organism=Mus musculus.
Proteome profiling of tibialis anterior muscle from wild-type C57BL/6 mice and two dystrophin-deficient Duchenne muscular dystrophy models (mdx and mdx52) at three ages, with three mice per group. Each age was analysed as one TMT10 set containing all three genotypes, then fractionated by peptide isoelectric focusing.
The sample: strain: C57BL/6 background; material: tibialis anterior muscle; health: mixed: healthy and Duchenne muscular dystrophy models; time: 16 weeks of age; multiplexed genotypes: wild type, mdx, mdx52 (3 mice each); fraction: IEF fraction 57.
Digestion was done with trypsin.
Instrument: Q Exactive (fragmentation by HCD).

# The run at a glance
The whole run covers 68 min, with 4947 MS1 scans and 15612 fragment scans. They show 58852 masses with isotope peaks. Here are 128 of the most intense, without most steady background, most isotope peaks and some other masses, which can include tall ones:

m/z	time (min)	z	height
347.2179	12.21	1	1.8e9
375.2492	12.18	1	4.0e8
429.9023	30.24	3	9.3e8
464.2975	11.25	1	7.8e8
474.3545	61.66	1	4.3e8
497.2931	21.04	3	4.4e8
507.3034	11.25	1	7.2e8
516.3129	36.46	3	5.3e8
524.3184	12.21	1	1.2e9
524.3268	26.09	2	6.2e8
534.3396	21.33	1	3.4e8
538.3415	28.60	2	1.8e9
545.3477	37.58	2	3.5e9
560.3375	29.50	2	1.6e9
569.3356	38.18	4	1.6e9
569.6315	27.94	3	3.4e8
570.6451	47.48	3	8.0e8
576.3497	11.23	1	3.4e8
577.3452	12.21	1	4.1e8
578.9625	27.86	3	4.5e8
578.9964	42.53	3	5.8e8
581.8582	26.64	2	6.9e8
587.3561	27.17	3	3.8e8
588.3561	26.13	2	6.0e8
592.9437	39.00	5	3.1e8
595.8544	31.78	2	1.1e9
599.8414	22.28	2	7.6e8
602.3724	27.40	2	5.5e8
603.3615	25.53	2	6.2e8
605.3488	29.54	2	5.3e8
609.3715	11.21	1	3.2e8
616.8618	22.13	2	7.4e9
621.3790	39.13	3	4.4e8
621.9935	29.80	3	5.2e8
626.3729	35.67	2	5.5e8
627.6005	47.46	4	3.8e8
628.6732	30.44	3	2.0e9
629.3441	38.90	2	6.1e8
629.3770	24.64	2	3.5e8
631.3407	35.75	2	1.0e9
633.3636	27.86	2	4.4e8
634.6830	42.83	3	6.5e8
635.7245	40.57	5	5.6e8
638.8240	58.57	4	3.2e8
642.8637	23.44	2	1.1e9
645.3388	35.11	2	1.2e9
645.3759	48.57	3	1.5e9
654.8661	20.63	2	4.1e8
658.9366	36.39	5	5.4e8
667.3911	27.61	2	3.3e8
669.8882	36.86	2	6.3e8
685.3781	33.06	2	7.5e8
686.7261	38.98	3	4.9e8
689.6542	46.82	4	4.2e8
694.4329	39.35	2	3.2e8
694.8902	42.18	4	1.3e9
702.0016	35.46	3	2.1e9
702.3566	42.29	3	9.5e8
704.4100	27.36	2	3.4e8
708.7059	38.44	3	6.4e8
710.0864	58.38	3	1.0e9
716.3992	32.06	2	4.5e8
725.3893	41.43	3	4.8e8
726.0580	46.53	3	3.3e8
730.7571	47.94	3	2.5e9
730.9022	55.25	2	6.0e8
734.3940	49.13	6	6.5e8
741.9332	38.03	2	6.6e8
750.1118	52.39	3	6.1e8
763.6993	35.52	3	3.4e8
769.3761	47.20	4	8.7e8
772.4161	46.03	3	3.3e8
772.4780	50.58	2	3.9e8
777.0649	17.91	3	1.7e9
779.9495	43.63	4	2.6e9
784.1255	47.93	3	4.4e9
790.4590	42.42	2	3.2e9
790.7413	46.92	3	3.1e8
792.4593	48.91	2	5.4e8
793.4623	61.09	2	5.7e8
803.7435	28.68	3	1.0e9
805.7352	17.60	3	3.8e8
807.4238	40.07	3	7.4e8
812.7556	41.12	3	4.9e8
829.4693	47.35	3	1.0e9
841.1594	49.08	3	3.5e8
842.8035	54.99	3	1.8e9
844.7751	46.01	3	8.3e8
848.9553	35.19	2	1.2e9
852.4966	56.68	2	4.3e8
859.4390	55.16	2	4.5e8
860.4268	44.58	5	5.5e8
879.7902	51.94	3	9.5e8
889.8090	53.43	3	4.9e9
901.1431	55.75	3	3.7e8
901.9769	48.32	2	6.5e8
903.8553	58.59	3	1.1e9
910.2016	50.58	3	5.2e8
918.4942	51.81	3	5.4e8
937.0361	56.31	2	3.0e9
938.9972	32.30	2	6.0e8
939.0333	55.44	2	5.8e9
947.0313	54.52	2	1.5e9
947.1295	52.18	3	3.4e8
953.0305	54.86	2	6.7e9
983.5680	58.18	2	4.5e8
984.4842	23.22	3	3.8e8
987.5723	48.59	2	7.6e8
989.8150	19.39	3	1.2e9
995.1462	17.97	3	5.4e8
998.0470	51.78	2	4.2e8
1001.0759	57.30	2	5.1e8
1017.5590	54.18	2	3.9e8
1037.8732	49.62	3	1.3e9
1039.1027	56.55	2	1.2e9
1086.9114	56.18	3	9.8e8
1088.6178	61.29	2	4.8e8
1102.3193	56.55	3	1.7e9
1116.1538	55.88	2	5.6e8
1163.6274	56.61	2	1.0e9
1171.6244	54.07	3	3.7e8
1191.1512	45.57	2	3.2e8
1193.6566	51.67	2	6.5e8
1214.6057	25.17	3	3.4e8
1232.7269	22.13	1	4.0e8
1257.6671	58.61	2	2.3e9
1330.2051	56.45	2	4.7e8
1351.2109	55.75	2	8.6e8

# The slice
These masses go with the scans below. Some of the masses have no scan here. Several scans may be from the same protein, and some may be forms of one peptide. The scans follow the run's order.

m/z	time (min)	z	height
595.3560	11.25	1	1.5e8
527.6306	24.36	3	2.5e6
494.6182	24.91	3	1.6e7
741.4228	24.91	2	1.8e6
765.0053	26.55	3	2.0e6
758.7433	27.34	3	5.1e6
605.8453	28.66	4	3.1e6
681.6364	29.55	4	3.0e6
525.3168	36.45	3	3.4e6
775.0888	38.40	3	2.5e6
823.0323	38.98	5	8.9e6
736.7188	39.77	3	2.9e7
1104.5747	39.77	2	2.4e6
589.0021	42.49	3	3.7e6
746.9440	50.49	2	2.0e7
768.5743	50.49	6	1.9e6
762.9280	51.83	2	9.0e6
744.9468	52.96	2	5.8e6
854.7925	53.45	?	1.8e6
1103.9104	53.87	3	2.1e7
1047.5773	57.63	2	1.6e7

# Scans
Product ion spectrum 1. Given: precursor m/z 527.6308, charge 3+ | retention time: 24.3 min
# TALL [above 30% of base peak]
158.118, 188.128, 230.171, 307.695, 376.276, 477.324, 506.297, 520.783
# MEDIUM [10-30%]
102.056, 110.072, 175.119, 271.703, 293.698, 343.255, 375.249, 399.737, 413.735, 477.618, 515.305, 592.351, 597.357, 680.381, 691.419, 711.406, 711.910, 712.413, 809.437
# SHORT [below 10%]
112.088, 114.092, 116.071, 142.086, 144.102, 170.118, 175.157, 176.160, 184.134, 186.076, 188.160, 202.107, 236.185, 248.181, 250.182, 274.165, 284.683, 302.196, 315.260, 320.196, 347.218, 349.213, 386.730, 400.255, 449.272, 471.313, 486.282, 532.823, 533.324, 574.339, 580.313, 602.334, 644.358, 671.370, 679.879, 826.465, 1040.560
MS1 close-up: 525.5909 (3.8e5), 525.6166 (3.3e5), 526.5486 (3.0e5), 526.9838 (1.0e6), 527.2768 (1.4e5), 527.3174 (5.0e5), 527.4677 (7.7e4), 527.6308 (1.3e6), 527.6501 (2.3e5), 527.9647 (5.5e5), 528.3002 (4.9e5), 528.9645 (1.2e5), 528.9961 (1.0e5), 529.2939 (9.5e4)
Fragment annotation: precursor-CH4SO+++ (506.297) | tag ion (230.171) | y2 (477.324) | y1 (376.276) | b3++ (307.695) | y3 (592.351) | b3-NH3 (597.357) | immonium E (102.056) | y4 (691.419) | b1 (343.255) | b7-CH4SO (1040.560) | b2++ (250.182) | y3-H2O (574.339) | a1 (315.260) | b5-CH4SO (826.465) | immonium R-NH3 (112.088)
Proposed sequence: (+229.16)-LRDM(+15.99)EVDTK(+229.16) (very strong, 99%)
Protein: General transcription factor 3C polypeptide 1 (Gtf3c1, Q8K284)

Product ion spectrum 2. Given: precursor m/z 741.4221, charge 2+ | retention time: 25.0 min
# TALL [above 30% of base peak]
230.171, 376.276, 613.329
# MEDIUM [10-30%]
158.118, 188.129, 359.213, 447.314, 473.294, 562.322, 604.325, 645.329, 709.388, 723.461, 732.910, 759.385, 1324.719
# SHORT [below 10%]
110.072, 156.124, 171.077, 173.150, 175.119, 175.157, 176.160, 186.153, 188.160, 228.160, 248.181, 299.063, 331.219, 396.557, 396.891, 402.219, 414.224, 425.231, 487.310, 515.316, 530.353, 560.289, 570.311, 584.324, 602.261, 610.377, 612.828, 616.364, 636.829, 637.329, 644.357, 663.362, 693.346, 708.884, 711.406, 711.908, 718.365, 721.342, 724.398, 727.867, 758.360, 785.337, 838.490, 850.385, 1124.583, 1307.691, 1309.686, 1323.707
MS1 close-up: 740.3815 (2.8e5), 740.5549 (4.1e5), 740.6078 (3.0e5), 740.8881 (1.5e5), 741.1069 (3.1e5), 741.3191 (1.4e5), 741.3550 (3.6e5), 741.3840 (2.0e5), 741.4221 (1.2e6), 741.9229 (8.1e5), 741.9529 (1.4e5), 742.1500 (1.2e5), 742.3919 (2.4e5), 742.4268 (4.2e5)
Fragment annotation: tag ion (230.171) | y1 (376.276) | b4 (759.385) | y4 (723.461) | precursor-NH3++ (732.910) | y2 (447.314) | b1 (359.213) | y7++ (562.322) | b2 (515.316) | y3 (610.377) | a1 (331.219) | y5 (838.490) | a3 (616.364) | b3 (644.357)
Proposed sequence: (+229.16)-EREDLYAK(+229.16) (very strong, 99%)
Protein: Early endosome antigen 1 (Eea1, Q8BL66)

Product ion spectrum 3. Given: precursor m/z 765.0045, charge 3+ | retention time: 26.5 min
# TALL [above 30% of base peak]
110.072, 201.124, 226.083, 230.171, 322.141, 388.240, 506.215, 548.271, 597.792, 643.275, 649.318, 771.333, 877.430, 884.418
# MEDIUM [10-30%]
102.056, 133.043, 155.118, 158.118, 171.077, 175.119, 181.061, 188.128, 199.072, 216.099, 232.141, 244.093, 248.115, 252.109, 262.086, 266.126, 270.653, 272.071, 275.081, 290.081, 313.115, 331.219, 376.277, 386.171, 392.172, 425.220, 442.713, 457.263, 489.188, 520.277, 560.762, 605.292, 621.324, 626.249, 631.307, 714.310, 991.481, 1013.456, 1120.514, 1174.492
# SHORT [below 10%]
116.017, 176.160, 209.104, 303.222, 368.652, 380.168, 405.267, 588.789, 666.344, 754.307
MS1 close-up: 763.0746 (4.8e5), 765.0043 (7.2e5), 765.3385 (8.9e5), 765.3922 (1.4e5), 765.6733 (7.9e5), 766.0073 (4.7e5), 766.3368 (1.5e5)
Fragment annotation: y7 (771.333) | immonium H (110.072) | b6 (877.430) | y4 (506.215) | b4 (649.318) | y5 (643.275) | b3 (548.271) | y8 (884.418) | tag ion (230.171) | y5++ (322.141) | internal NE-H2O (226.083) | b2 (388.240) | immonium C(cam) (133.043) | y3 (392.172) | internal EC(+57.02) (290.081) | b1 (331.219) | y1 (175.119) | internal NE (244.093) | y6 (714.310) | y9 (1013.456) | a3 (520.277) | b7 (991.481) | immonium E (102.056) | y7++ (386.171) | internal NE-CO (216.099) | a4 (621.324) | y2 (232.141) | internal HN (252.109) | internal GAH (266.126) | b8 (1120.514) | y4-NH3 (489.188) | b4-H2O (631.307) | y5-NH3 (626.249) | internal EC(+57.02)-H2O (272.071) | y8++ (442.713) | internal NC(+57.02) (275.081) | internal C(+57.02)T (262.086) | internal AH (209.104) | y7-NH3 (754.307) | internal GAHN (380.168) | a1 (303.222)
Proposed sequence: (+229.16)-TGC(+57.02)TDINEC(+57.02)EIGAHNC(+57.02)GR (very strong, 98%)
Protein: Fibrillin-1 (Fbn1, Q61554)

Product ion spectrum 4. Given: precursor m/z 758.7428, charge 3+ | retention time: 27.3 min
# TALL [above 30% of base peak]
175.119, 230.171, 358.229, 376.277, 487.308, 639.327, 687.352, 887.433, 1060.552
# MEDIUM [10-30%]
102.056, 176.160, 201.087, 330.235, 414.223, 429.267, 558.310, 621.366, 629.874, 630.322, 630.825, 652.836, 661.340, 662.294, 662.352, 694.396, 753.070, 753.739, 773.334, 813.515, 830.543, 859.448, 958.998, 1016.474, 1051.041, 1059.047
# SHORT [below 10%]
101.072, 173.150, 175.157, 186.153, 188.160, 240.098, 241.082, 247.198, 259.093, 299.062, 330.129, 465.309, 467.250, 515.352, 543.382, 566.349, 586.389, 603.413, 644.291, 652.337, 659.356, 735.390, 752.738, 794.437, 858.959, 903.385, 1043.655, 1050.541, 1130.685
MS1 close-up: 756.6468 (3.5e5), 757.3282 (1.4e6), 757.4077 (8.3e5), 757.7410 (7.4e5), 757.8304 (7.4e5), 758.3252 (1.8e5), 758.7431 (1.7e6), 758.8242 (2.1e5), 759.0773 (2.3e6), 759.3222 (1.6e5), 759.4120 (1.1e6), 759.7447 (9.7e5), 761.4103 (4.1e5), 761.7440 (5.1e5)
Fragment annotation: no assignments
Proposed sequence: no confident match

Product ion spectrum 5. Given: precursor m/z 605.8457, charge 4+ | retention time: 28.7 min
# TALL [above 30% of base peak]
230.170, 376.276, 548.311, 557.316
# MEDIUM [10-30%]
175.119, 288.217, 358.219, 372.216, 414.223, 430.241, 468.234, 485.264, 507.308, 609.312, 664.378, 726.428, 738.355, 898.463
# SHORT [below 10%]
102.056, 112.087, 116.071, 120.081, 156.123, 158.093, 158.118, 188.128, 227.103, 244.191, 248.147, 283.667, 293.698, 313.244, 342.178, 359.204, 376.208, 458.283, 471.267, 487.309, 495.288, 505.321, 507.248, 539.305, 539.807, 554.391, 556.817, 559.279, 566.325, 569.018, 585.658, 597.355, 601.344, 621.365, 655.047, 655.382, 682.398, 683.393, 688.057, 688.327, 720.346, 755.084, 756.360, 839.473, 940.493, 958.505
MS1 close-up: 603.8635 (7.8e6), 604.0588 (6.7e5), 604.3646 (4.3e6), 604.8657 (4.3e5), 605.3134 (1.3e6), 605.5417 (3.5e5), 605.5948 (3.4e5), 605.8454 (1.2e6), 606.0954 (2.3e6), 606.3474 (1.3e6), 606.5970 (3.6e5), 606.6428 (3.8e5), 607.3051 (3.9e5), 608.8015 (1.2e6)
Fragment annotation: tag ion (230.170) | b3++ (372.216) | y4 (430.241) | y1 (175.119) | b12+++ (664.378) | y11++ (726.428) | b5++ (485.264) | y8 (898.463) | immonium E (102.056) | y3-NH3 (342.178) | b11+++ (621.365) | y13++ (839.473) | y5 (559.279) | b2-NH3 (597.355) | b13+++ (688.057) | immonium R-NH3 (112.087) | y3 (359.204) | y6 (688.327) | y1-NH3 (158.093) | precursor-H2O++++ (601.344)
Proposed sequence: (+229.16)-RK(+100.02)EPEPVK(+229.16)PLEEAPSR (strong, 85%)
Protein: Protein phosphatase 1 regulatory subunit 3A (Ppp1r3a, Q99MR9)

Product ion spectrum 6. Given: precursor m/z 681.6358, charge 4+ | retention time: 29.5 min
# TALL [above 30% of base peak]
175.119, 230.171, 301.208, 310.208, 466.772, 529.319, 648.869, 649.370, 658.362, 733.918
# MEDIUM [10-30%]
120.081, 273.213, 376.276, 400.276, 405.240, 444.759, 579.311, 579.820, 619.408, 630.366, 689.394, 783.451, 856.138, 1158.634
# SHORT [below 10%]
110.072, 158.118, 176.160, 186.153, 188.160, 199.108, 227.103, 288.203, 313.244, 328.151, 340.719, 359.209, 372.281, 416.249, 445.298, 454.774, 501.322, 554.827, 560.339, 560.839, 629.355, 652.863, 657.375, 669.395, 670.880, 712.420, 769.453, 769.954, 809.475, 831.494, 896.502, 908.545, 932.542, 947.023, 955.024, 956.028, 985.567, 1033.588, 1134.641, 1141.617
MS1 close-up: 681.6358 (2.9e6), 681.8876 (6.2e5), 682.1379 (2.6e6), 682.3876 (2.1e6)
Fragment annotation: tag ion (230.171) | y3++ (310.208) | b4 (658.362) | y6++ (466.772) | b3 (529.319) | b1 (301.208) | y1 (175.119) | b9++ (733.918) | y14+++ (689.394) | y8 (1158.634) | b2 (400.276) | y8++ (579.820) | b10++ (783.451) | y3 (619.408) | a1 (273.213) | a4 (630.366) | internal SK(+229.16) (445.298) | b8++ (669.395) | b12++ (896.502) | y9++ (629.355) | a2 (372.281) | internal EP (227.103) | internal PPQK(+229.16)EV (908.545) | y5 (831.494) | y14++ (1033.588) | internal PDSK(+229.16) (657.375) | internal PPQK(+229.16)E (809.475) | y5++ (416.249) | a3 (501.322) | b13++ (947.023) | internal PET (328.151) | y8-NH3 (1141.617) | y4-NH3++ (359.209) | internal PQK(+229.16)E (712.420) | y6 (932.542) | internal TP (199.108)
Proposed sequence: (+229.16)-AVEEPPQK(+229.16)EVPETPDSK(+229.16)R (very strong, 99%)
Protein: 17S U2 SnRNP complex component HTATSF1 (Htatsf1, Q8BGC0)

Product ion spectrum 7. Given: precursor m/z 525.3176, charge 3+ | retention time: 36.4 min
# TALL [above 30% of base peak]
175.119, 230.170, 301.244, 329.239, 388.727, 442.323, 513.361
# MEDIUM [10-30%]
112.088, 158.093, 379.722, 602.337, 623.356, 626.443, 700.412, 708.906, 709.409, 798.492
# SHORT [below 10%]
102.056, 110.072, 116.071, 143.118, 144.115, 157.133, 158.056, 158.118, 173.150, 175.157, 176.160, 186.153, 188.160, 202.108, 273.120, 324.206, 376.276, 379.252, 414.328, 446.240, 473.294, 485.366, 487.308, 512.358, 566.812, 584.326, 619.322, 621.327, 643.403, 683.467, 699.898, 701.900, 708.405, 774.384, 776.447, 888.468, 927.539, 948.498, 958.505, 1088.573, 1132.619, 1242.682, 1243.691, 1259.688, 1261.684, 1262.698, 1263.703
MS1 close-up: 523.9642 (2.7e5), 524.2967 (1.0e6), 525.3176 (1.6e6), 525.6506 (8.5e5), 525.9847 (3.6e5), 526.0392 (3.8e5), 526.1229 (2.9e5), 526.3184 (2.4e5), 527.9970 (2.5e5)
Fragment annotation: tag ion (230.170) | y1 (175.119) | b3 (513.361) | b1 (329.239) | y4++ (388.727) | b2 (442.323) | a1 (301.244) | b9++ (700.412) | b6 (798.492) | y9++ (623.356) | immonium R-NH3 (112.088) | internal DEK(+229.16) (602.337) | b4 (626.443) | y1-NH3 (158.093) | y4-H2O++ (379.722) | y6 (948.498) | y3++ (324.206) | y8++ (566.812) | a2 (414.328) | y4 (776.447) | immonium E (102.056) | internal K(+229.16)D (473.294) | internal EK(+229.16) (487.308) | b5 (683.467) | a3 (485.366) | y8 (1132.619) | internal DEK(+229.16)-H2O (584.326) | y2-NH3 (273.120) | b7 (927.539) | y5++ (446.240)
Proposed sequence: (+229.16)-VLAIGDEK(+229.16)DR (very strong, 99%)
Protein: General transcription factor 3C polypeptide 1 (Gtf3c1, Q8K284)

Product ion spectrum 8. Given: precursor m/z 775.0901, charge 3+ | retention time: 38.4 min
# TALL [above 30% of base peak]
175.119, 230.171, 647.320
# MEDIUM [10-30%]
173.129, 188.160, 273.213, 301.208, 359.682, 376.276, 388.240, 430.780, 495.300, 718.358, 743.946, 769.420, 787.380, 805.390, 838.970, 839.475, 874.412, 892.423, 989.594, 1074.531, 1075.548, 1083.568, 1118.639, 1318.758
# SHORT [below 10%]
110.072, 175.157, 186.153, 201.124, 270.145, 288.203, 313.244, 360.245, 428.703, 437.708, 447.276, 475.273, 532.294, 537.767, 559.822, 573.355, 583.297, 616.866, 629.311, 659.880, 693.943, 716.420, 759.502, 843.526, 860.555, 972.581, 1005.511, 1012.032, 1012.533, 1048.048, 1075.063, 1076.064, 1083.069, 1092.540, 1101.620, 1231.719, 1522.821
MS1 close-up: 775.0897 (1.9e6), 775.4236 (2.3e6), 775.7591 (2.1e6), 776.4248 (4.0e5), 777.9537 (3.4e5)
Fragment annotation: tag ion (230.171) | b5 (647.320) | y1 (175.119) | b1 (301.208) | b8-H2O (874.412) | b8 (892.423) | b6 (718.358) | a1 (273.213) | b7 (805.390) | y7 (1118.639) | y5++ (430.780) | b2 (388.240) | y6++ (495.300) | y9 (1318.758) | y6 (989.594) | b10-H2O (1074.531) | y13++ (838.970) | internal SL-CO (173.129) | precursor-NH3+++ (769.420) | b7-H2O (787.380) | y5 (860.555) | b10 (1092.540) | y9++ (659.880) | y8 (1231.719) | b4 (532.294) | b3 (475.273) | internal SL (201.124) | y17++ isotope (1012.533) | b9 (1005.511) | y7++ (559.822) | y2 (288.203) | a2 (360.245) | y7-NH3 (1101.620) | y4 (759.502) | internal TNK(+229.16) (573.355) | y10++ (716.420) | y5-NH3 (843.526) | y17++ (1012.032) | a3 (447.276) | b5-H2O (629.311)
Proposed sequence: (+229.16)-ASSGDASSLSIEETNK(+229.16)LR (very strong, 99%)
Protein: U4/U6.U5 tri-snRNP-associated protein 1 (Sart1, Q9Z315)

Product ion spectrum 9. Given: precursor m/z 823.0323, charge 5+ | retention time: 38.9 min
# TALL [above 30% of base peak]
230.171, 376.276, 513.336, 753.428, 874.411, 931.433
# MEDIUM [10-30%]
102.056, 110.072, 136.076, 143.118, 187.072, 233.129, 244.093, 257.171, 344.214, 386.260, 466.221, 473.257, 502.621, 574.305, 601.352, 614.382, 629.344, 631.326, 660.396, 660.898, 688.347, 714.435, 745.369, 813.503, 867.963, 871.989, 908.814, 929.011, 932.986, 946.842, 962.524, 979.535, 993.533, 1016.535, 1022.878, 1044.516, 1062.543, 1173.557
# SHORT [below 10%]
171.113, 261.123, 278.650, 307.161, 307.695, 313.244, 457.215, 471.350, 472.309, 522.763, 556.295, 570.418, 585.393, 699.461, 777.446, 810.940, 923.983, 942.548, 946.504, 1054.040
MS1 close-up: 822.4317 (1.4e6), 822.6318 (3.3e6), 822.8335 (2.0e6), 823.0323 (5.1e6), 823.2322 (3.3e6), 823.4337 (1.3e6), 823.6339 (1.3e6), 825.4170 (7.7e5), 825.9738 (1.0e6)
Fragment annotation: tag ion (230.171) | b8 (931.433) | y1 (376.276) | y9++ (753.428) | y2 (513.336) | b7 (874.411) | b6 (745.369) | y14++ (1062.543) | b5 (688.347) | b2 (473.257) | internal GE (187.072) | y3 (614.382) | b4 (631.326) | y18+++ isotope (946.842) | b15++ (993.533) | y11++ (867.963) | internal NE (244.093) | immonium E (102.056) | y2++ (257.171) | internal PY-CO (233.129) | internal K(+229.16)NE (601.352) | b3 (574.305) | internal GI-CO (143.118) | immonium H (110.072) | y7++ isotope (660.898) | b10 (1173.557) | b1 (344.214) | internal LK(+229.16)NE (714.435) | y19+++ (979.535) | y17+++ (908.814) | b9 (1044.516) | y7++ (660.396) | immonium Y (136.076) | b13++ (871.989) | y9+++ (502.621) | b14++ (929.011) | y6 (962.524) | internal EVLK(+229.16) (699.461) | y4 (777.446) | y14-NH3++ (1054.040) | internal K(+229.16)N (472.309) | internal LK(+229.16) (471.350) | y10++ (810.940) | internal PY (261.123) | y3++ (307.695) | internal GI (171.113) | internal LK(+229.16)N (585.393) | b3-H2O (556.295) | y18+++ (946.504) | internal VLK(+229.16) (570.418)
Proposed sequence: (+229.16)-NETGGGEGIEVLK(+229.16)NEPYENDGEK(+229.16)GQYTHK(+229.16) selected as M+2 (very strong, 99%)
Protein: Phosphatidylinositol transfer protein beta isoform (Pitpnb, P53811)

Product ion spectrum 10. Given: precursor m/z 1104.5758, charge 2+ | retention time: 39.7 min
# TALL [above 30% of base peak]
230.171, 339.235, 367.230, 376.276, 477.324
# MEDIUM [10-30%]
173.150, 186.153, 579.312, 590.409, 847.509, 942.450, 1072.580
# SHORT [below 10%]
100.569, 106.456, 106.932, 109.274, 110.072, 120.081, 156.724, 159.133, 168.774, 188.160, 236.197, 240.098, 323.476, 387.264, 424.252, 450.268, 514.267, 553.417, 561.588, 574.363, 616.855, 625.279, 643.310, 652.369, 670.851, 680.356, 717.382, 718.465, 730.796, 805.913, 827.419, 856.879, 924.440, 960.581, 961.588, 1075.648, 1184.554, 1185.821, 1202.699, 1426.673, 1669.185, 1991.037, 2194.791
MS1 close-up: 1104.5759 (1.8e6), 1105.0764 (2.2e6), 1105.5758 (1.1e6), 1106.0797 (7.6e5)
Fragment annotation: tag ion (230.171) | y2 (477.324) | b1 (367.230) | a1 (339.235) | y1 (376.276) | b6-CH4SO (942.450) | precursor-CH4SO++ (1072.580) | b3-CH4SO (579.312) | y3 (590.409) | y5 (847.509) | b2-CH4SO (450.268) | y4 (718.465) | immonium H (110.072) | y8 (1202.699) | b4-CH4SO (680.356) | b8-CH4SO (1184.554) | b10-CH4SO (1426.673) | b3 (643.310) | b2 (514.267) | immonium F (120.081)
Proposed sequence: (+229.16)-HM(+15.99)ETFDQNIEQITK(+229.16) (very strong, 99%)
Protein: Dystrophin (Dmd, P11531)

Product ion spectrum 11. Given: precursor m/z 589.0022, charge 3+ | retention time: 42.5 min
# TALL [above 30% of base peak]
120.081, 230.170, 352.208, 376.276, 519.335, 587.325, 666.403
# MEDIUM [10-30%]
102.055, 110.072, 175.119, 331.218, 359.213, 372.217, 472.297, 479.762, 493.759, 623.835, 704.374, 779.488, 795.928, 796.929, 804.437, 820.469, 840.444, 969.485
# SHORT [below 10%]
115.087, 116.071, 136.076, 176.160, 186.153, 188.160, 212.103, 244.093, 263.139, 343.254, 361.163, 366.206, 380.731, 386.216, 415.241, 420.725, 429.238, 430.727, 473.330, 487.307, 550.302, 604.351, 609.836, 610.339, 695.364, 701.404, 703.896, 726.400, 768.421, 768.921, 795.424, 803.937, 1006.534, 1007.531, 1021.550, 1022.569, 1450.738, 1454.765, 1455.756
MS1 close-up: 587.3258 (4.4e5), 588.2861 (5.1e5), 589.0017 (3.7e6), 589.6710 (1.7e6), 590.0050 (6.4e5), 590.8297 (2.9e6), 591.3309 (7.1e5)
Fragment annotation: tag ion (230.170) | y1 (376.276) | b3 (587.325) | y3 (666.403) | y2 (519.335) | immonium F (120.081) | b6++ (493.759) | b1 (359.213) | y4 (779.488) | b6-NH3 (969.485) | immonium E (102.055) | b4++ (372.217) | b2 (472.297) | b5-NH3 (840.444) | a1 (331.218) | b8++ (623.835) | b4-NH3 (726.400) | y9++ (703.896) | b5++ (429.238) | y6 (1022.569) | b7++ (550.302) | b5-NH3++ (420.725) | internal NE (244.093) | b9++ (695.364)
Proposed sequence: (+229.16)-ELDRNELFE(+14.02)K(+229.16) (strong, 90%)
Protein: Dynamin-like GTPase OPA1, mitochondrial (Opa1, P58281)

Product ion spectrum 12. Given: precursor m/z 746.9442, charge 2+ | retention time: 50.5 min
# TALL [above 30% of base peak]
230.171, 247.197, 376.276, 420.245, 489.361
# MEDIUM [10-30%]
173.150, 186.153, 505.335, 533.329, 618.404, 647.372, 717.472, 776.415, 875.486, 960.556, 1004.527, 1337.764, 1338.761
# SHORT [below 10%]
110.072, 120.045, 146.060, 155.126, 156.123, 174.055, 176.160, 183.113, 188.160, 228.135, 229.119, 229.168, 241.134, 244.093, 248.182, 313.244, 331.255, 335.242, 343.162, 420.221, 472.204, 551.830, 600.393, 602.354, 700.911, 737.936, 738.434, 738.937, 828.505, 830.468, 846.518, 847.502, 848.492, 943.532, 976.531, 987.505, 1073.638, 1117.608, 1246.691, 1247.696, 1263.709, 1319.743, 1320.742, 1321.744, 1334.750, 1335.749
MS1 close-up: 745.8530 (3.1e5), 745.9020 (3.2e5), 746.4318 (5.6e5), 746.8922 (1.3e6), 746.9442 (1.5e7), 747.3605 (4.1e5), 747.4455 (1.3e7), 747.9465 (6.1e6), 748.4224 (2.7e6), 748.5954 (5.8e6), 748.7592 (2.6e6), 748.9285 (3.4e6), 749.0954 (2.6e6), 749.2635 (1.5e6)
Fragment annotation: tag ion (230.171) | b1 (420.245) | y1 (376.276) | y2 (489.361) | b4 (776.415) | y3 (618.404) | b6 (1004.527) | b2 (533.329) | y4 (717.472) | b5 (875.486) | b3 (647.372) | y6 (960.556) | a2 (505.335) | y7 (1073.638) | precursor-NH3++ isotope (738.937) | y5 (846.518) | b7 (1117.608) | precursor-NH3++ (738.434) | y3-H2O (600.393) | y5-H2O (828.505) | internal NEV (343.162) | precursor-H2O++ (737.936) | a6 (976.531) | internal LN (228.135) | y6-NH3 (943.532) | internal NE (244.093) | internal EV (229.119) | internal NEVE (472.204) | b6-NH3 (987.505)
Proposed sequence: (+229.16)-W(+3.99)LNEVELK(+229.16) (strong, 90%)
Protein: Dystrophin (Dmd, P11531)

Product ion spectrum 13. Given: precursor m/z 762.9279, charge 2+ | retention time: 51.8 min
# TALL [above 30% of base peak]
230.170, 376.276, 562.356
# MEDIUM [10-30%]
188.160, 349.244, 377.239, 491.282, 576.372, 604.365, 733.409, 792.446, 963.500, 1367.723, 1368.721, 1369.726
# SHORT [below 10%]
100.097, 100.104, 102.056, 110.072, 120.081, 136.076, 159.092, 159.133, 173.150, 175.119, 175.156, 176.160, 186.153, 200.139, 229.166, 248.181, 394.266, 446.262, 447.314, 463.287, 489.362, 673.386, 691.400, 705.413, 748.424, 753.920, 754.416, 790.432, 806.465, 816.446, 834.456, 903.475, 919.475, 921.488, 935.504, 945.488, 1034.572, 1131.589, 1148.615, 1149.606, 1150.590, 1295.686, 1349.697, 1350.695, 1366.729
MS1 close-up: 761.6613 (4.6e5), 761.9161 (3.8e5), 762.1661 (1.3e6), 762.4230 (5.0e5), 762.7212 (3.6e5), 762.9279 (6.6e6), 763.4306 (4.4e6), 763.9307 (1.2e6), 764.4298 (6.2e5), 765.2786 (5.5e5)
Fragment annotation: tag ion (230.170) | y1 (376.276) | y2 (562.356) | b2 (491.282) | b1 (377.239) | b4 (733.409) | a1 (349.244) | y4 (792.446) | a3 (576.372) | b3 (604.365) | b6 (963.500) | y5 (921.488) | a2 (463.287) | b5 (834.456) | y3 (691.400) | immonium F (120.081) | a4 (705.413) | a6 (935.504) | y7 (1148.615) | b6-H2O (945.488) | precursor-NH3++ (754.416) | y5-H2O (903.475) | y6 (1034.572) | y3-H2O (673.386) | precursor-H2O++ (753.920) | b5-H2O (816.446) | immonium W (159.092) | a5 (806.465) | immonium E (102.056)
Proposed sequence: (+229.16)-FNLETEWK(+229.16) (very strong, 99%)
Protein: Dynamin-like GTPase OPA1, mitochondrial (Opa1, P58281)

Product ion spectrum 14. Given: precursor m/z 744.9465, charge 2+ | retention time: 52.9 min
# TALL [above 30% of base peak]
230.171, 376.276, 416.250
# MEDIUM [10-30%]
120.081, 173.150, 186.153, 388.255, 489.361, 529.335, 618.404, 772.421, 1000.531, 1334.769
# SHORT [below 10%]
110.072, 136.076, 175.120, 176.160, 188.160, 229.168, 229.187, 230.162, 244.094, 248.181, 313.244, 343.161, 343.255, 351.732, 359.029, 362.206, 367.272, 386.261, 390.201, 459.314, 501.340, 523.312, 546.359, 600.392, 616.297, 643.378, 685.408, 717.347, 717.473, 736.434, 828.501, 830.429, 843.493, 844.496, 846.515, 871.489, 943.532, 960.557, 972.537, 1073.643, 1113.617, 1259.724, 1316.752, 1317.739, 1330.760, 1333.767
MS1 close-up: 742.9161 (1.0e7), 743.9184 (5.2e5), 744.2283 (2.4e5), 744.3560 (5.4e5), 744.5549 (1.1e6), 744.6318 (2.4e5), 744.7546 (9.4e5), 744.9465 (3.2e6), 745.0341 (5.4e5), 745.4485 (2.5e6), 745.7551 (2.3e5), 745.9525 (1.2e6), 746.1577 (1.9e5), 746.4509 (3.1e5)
Relative to scan 12, the neutral mass is about 4.00 Da lighter. Recurring here: that scan's y1, y2, y3, y4, y5, y6 and y7. Shifted by that mass: scan 12's b1 to 416.250, b2 to 529.335, b3 to 643.378, b4 to 772.421, b5 to 871.489.
Fragment annotation: tag ion (230.171) | y1 (376.276) | b1 (416.250) | y2 (489.361) | b4 (772.421) | a1 (388.255) | y3 (618.404) | b2 (529.335) | b6 (1000.531) | b3 (643.378) | y4 (717.473) | y7 (1073.643) | y6 (960.557) | b5 (871.489) | y5 (846.515) | a2 (501.340) | b7 (1113.617) | precursor-NH3++ (736.434) | y3-H2O (600.392) | y6-NH3 (943.532) | a6 (972.537) | internal NEV (343.161) | y5-H2O (828.501) | internal NE (244.094) | a5 (843.493)
Proposed sequence: (+229.16)-WLNEVELK(+229.16) (very strong, 99%)
Protein: Dystrophin (Dmd, P11531)

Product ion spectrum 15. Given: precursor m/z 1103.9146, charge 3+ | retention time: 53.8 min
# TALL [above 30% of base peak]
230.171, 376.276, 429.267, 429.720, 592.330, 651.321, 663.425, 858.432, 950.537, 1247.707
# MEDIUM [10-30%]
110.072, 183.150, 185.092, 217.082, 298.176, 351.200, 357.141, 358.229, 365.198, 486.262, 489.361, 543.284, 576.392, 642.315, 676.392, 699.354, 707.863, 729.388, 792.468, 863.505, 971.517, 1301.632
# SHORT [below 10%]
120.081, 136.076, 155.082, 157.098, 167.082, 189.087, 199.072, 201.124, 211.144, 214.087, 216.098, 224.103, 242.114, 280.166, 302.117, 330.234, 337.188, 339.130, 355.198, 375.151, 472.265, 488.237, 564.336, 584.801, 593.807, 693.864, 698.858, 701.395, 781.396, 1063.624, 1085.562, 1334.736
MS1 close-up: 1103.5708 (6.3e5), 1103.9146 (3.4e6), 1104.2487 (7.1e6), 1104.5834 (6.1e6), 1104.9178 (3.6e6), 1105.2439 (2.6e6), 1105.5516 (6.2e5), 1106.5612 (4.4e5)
Fragment annotation: b9++ (651.321) | b5++ (429.720) | b3 (592.330) | y1 (376.276) | y10 (1247.707) | b5 (858.432) | y4 (663.425) | b2 (429.267) | tag ion (230.171) | y7 (950.537) | b10++ (707.863) | immonium H (110.072) | b6++ (486.262) | b9-H2O++ (642.315) | b4 (729.388) | b1 (358.229) | b4++ (365.198) | b7++ (543.284) | y6 (863.505) | y3 (576.392) | internal TD (217.082) | y5 (792.468) | y2 (489.361) | b6 (971.517) | internal PL-CO (183.150) | internal SP (185.092) | internal PLS (298.176) | b9 (1301.632) | b10-NH3++ (699.354) | internal SAES (375.151) | internal PL (211.144) | a3 (564.336) | internal TD-H2O (199.072) | internal PLS-H2O (280.166) | internal SP-H2O (167.082) | internal GP (155.082) | b11++ (781.396) | internal LS (201.124) | y8 (1063.624) | a1 (330.234) | immonium Y (136.076) | b8-H2O++ (584.801) | a4 (701.395) | internal NT (216.098) | internal SP-CO (157.098) | b8++ (593.807) | internal TD-CO (189.087) | b7 (1085.562) | immonium F (120.081) | internal M(+15.99)GP (302.117) | internal GPLS (355.198) | b10-H2O++ (698.858) | y11 (1334.736)
Proposed sequence: (+229.16)-QAYHEINTDLFM(+15.99)GPLSPSLSAESSLK(+229.16) (very strong, 99%)
Protein: Protein phosphatase 1 regulatory subunit 3A (Ppp1r3a, Q99MR9)

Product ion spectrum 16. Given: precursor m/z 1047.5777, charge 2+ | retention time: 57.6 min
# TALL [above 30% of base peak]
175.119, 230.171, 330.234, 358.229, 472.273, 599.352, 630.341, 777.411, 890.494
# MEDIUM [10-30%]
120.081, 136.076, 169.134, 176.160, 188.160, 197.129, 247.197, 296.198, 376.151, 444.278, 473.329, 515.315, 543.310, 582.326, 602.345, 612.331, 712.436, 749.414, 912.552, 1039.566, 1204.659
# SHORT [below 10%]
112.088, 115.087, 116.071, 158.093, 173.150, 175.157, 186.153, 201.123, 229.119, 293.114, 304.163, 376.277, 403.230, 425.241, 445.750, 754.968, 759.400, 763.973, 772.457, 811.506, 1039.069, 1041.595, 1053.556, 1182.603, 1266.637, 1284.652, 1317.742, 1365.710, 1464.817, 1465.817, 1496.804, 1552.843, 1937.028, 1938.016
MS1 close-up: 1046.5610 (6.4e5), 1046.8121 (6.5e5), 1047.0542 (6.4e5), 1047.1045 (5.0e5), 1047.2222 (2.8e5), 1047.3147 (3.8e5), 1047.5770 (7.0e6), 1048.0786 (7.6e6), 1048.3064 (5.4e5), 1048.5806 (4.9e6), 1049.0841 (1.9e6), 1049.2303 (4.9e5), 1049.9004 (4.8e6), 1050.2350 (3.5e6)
Fragment annotation: tag ion (230.171) | y1 (175.119) | b1 (358.229) | b2 (472.273) | b6 (890.494) | b4 (630.341) | a1 (330.234) | b5 (777.411) | y5 (599.352) | b3 (543.310) | a3 (515.315) | immonium Y (136.076) | internal PV (197.129) | y8 (912.552) | internal PV-CO (169.134) | a2 (444.278) | precursor-NH3++ isotope (1039.566) | y5-NH3 (582.326) | a5 (749.414) | b4-H2O (612.331) | y6 (712.436) | internal PVV (296.198) | y10 (1204.659) | immonium F (120.081) | a4 (602.345) | b5-H2O (759.400) | y1-NH3 (158.093) | b7 (1053.556) | y11 (1317.742) | y9 (1041.595) | y7 (811.506) | precursor-NH3++ (1039.069) | internal PVVE (425.241) | b8 (1182.603) | internal VE (229.119) | y12 isotope (1465.817) | internal TV (201.123) | internal YE (293.114) | immonium R-NH3 (112.088) | y3 (403.230) | y2 (304.163) | y12 (1464.817)
Proposed sequence: (+229.16)-QNASFLYETVLPVVER (very strong, 99%)
Protein: Exocyst complex component 8 (Exoc8, Q6PGF7)

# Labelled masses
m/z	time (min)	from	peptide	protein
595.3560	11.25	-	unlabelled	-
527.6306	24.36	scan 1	(+229.16)-LRDM(+15.99)EVDTK(+229.16)	Gtf3c1
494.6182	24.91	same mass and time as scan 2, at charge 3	(+229.16)-EREDLYAK(+229.16)	Eea1
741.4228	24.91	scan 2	(+229.16)-EREDLYAK(+229.16)	Eea1
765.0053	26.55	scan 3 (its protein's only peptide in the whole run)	(+229.16)-TGC(+57.02)TDINEC(+57.02)EIGAHNC(+57.02)GR	Fbn1 (rests on one peptide)
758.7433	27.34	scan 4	unlabelled	-
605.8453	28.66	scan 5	(+229.16)-RK(+100.02)EPEPVK(+229.16)PLEEAPSR	Ppp1r3a
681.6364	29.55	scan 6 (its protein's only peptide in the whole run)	(+229.16)-AVEEPPQK(+229.16)EVPETPDSK(+229.16)R	Htatsf1 (rests on one peptide)
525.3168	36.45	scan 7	(+229.16)-VLAIGDEK(+229.16)DR	Gtf3c1
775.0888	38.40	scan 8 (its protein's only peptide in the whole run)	(+229.16)-ASSGDASSLSIEETNK(+229.16)LR	Sart1 (rests on one peptide)
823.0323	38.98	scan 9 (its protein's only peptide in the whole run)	(+229.16)-NETGGGEGIEVLK(+229.16)NEPYENDGEK(+229.16)GQYTHK(+229.16) selected as M+2	Pitpnb (rests on one peptide)
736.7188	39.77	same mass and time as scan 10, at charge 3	(+229.16)-HM(+15.99)ETFDQNIEQITK(+229.16)	Dmd
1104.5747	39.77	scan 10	(+229.16)-HM(+15.99)ETFDQNIEQITK(+229.16)	Dmd
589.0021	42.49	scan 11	(+229.16)-ELDRNELFE(+14.02)K(+229.16)	Opa1
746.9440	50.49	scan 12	(+229.16)-W(+3.99)LNEVELK(+229.16)	Dmd
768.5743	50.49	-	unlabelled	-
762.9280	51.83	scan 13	(+229.16)-FNLETEWK(+229.16)	Opa1
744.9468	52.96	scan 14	(+229.16)-WLNEVELK(+229.16)	Dmd
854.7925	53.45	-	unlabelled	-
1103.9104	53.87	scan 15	(+229.16)-QAYHEINTDLFM(+15.99)GPLSPSLSAESSLK(+229.16)	Ppp1r3a
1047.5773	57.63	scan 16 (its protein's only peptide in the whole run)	(+229.16)-QNASFLYETVLPVVER	Exoc8 (rests on one peptide)

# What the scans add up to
- Scans 1 and 7: 2 peptides of General transcription factor 3C polypeptide 1 (Gtf3c1, Q8K284). These scans cover residues 1396-1405 and 1816-1824 of its 2101 residues.
- Scans 5 and 15: 2 peptides of Protein phosphatase 1 regulatory subunit 3A (Ppp1r3a, Q99MR9). These scans cover residues 236-251 and 357-382 of its 1089 residues.
- Scans 10, 12 and 14: 2 peptides of Dystrophin (Dmd, P11531). These scans cover residues 1283-1290 and 1682-1695 of its 3678 residues.
- Scans 11 and 13: 2 peptides of Dynamin-like GTPase OPA1, mitochondrial (Opa1, P58281). These scans cover residues 572-579 and 587-596 of its 960 residues.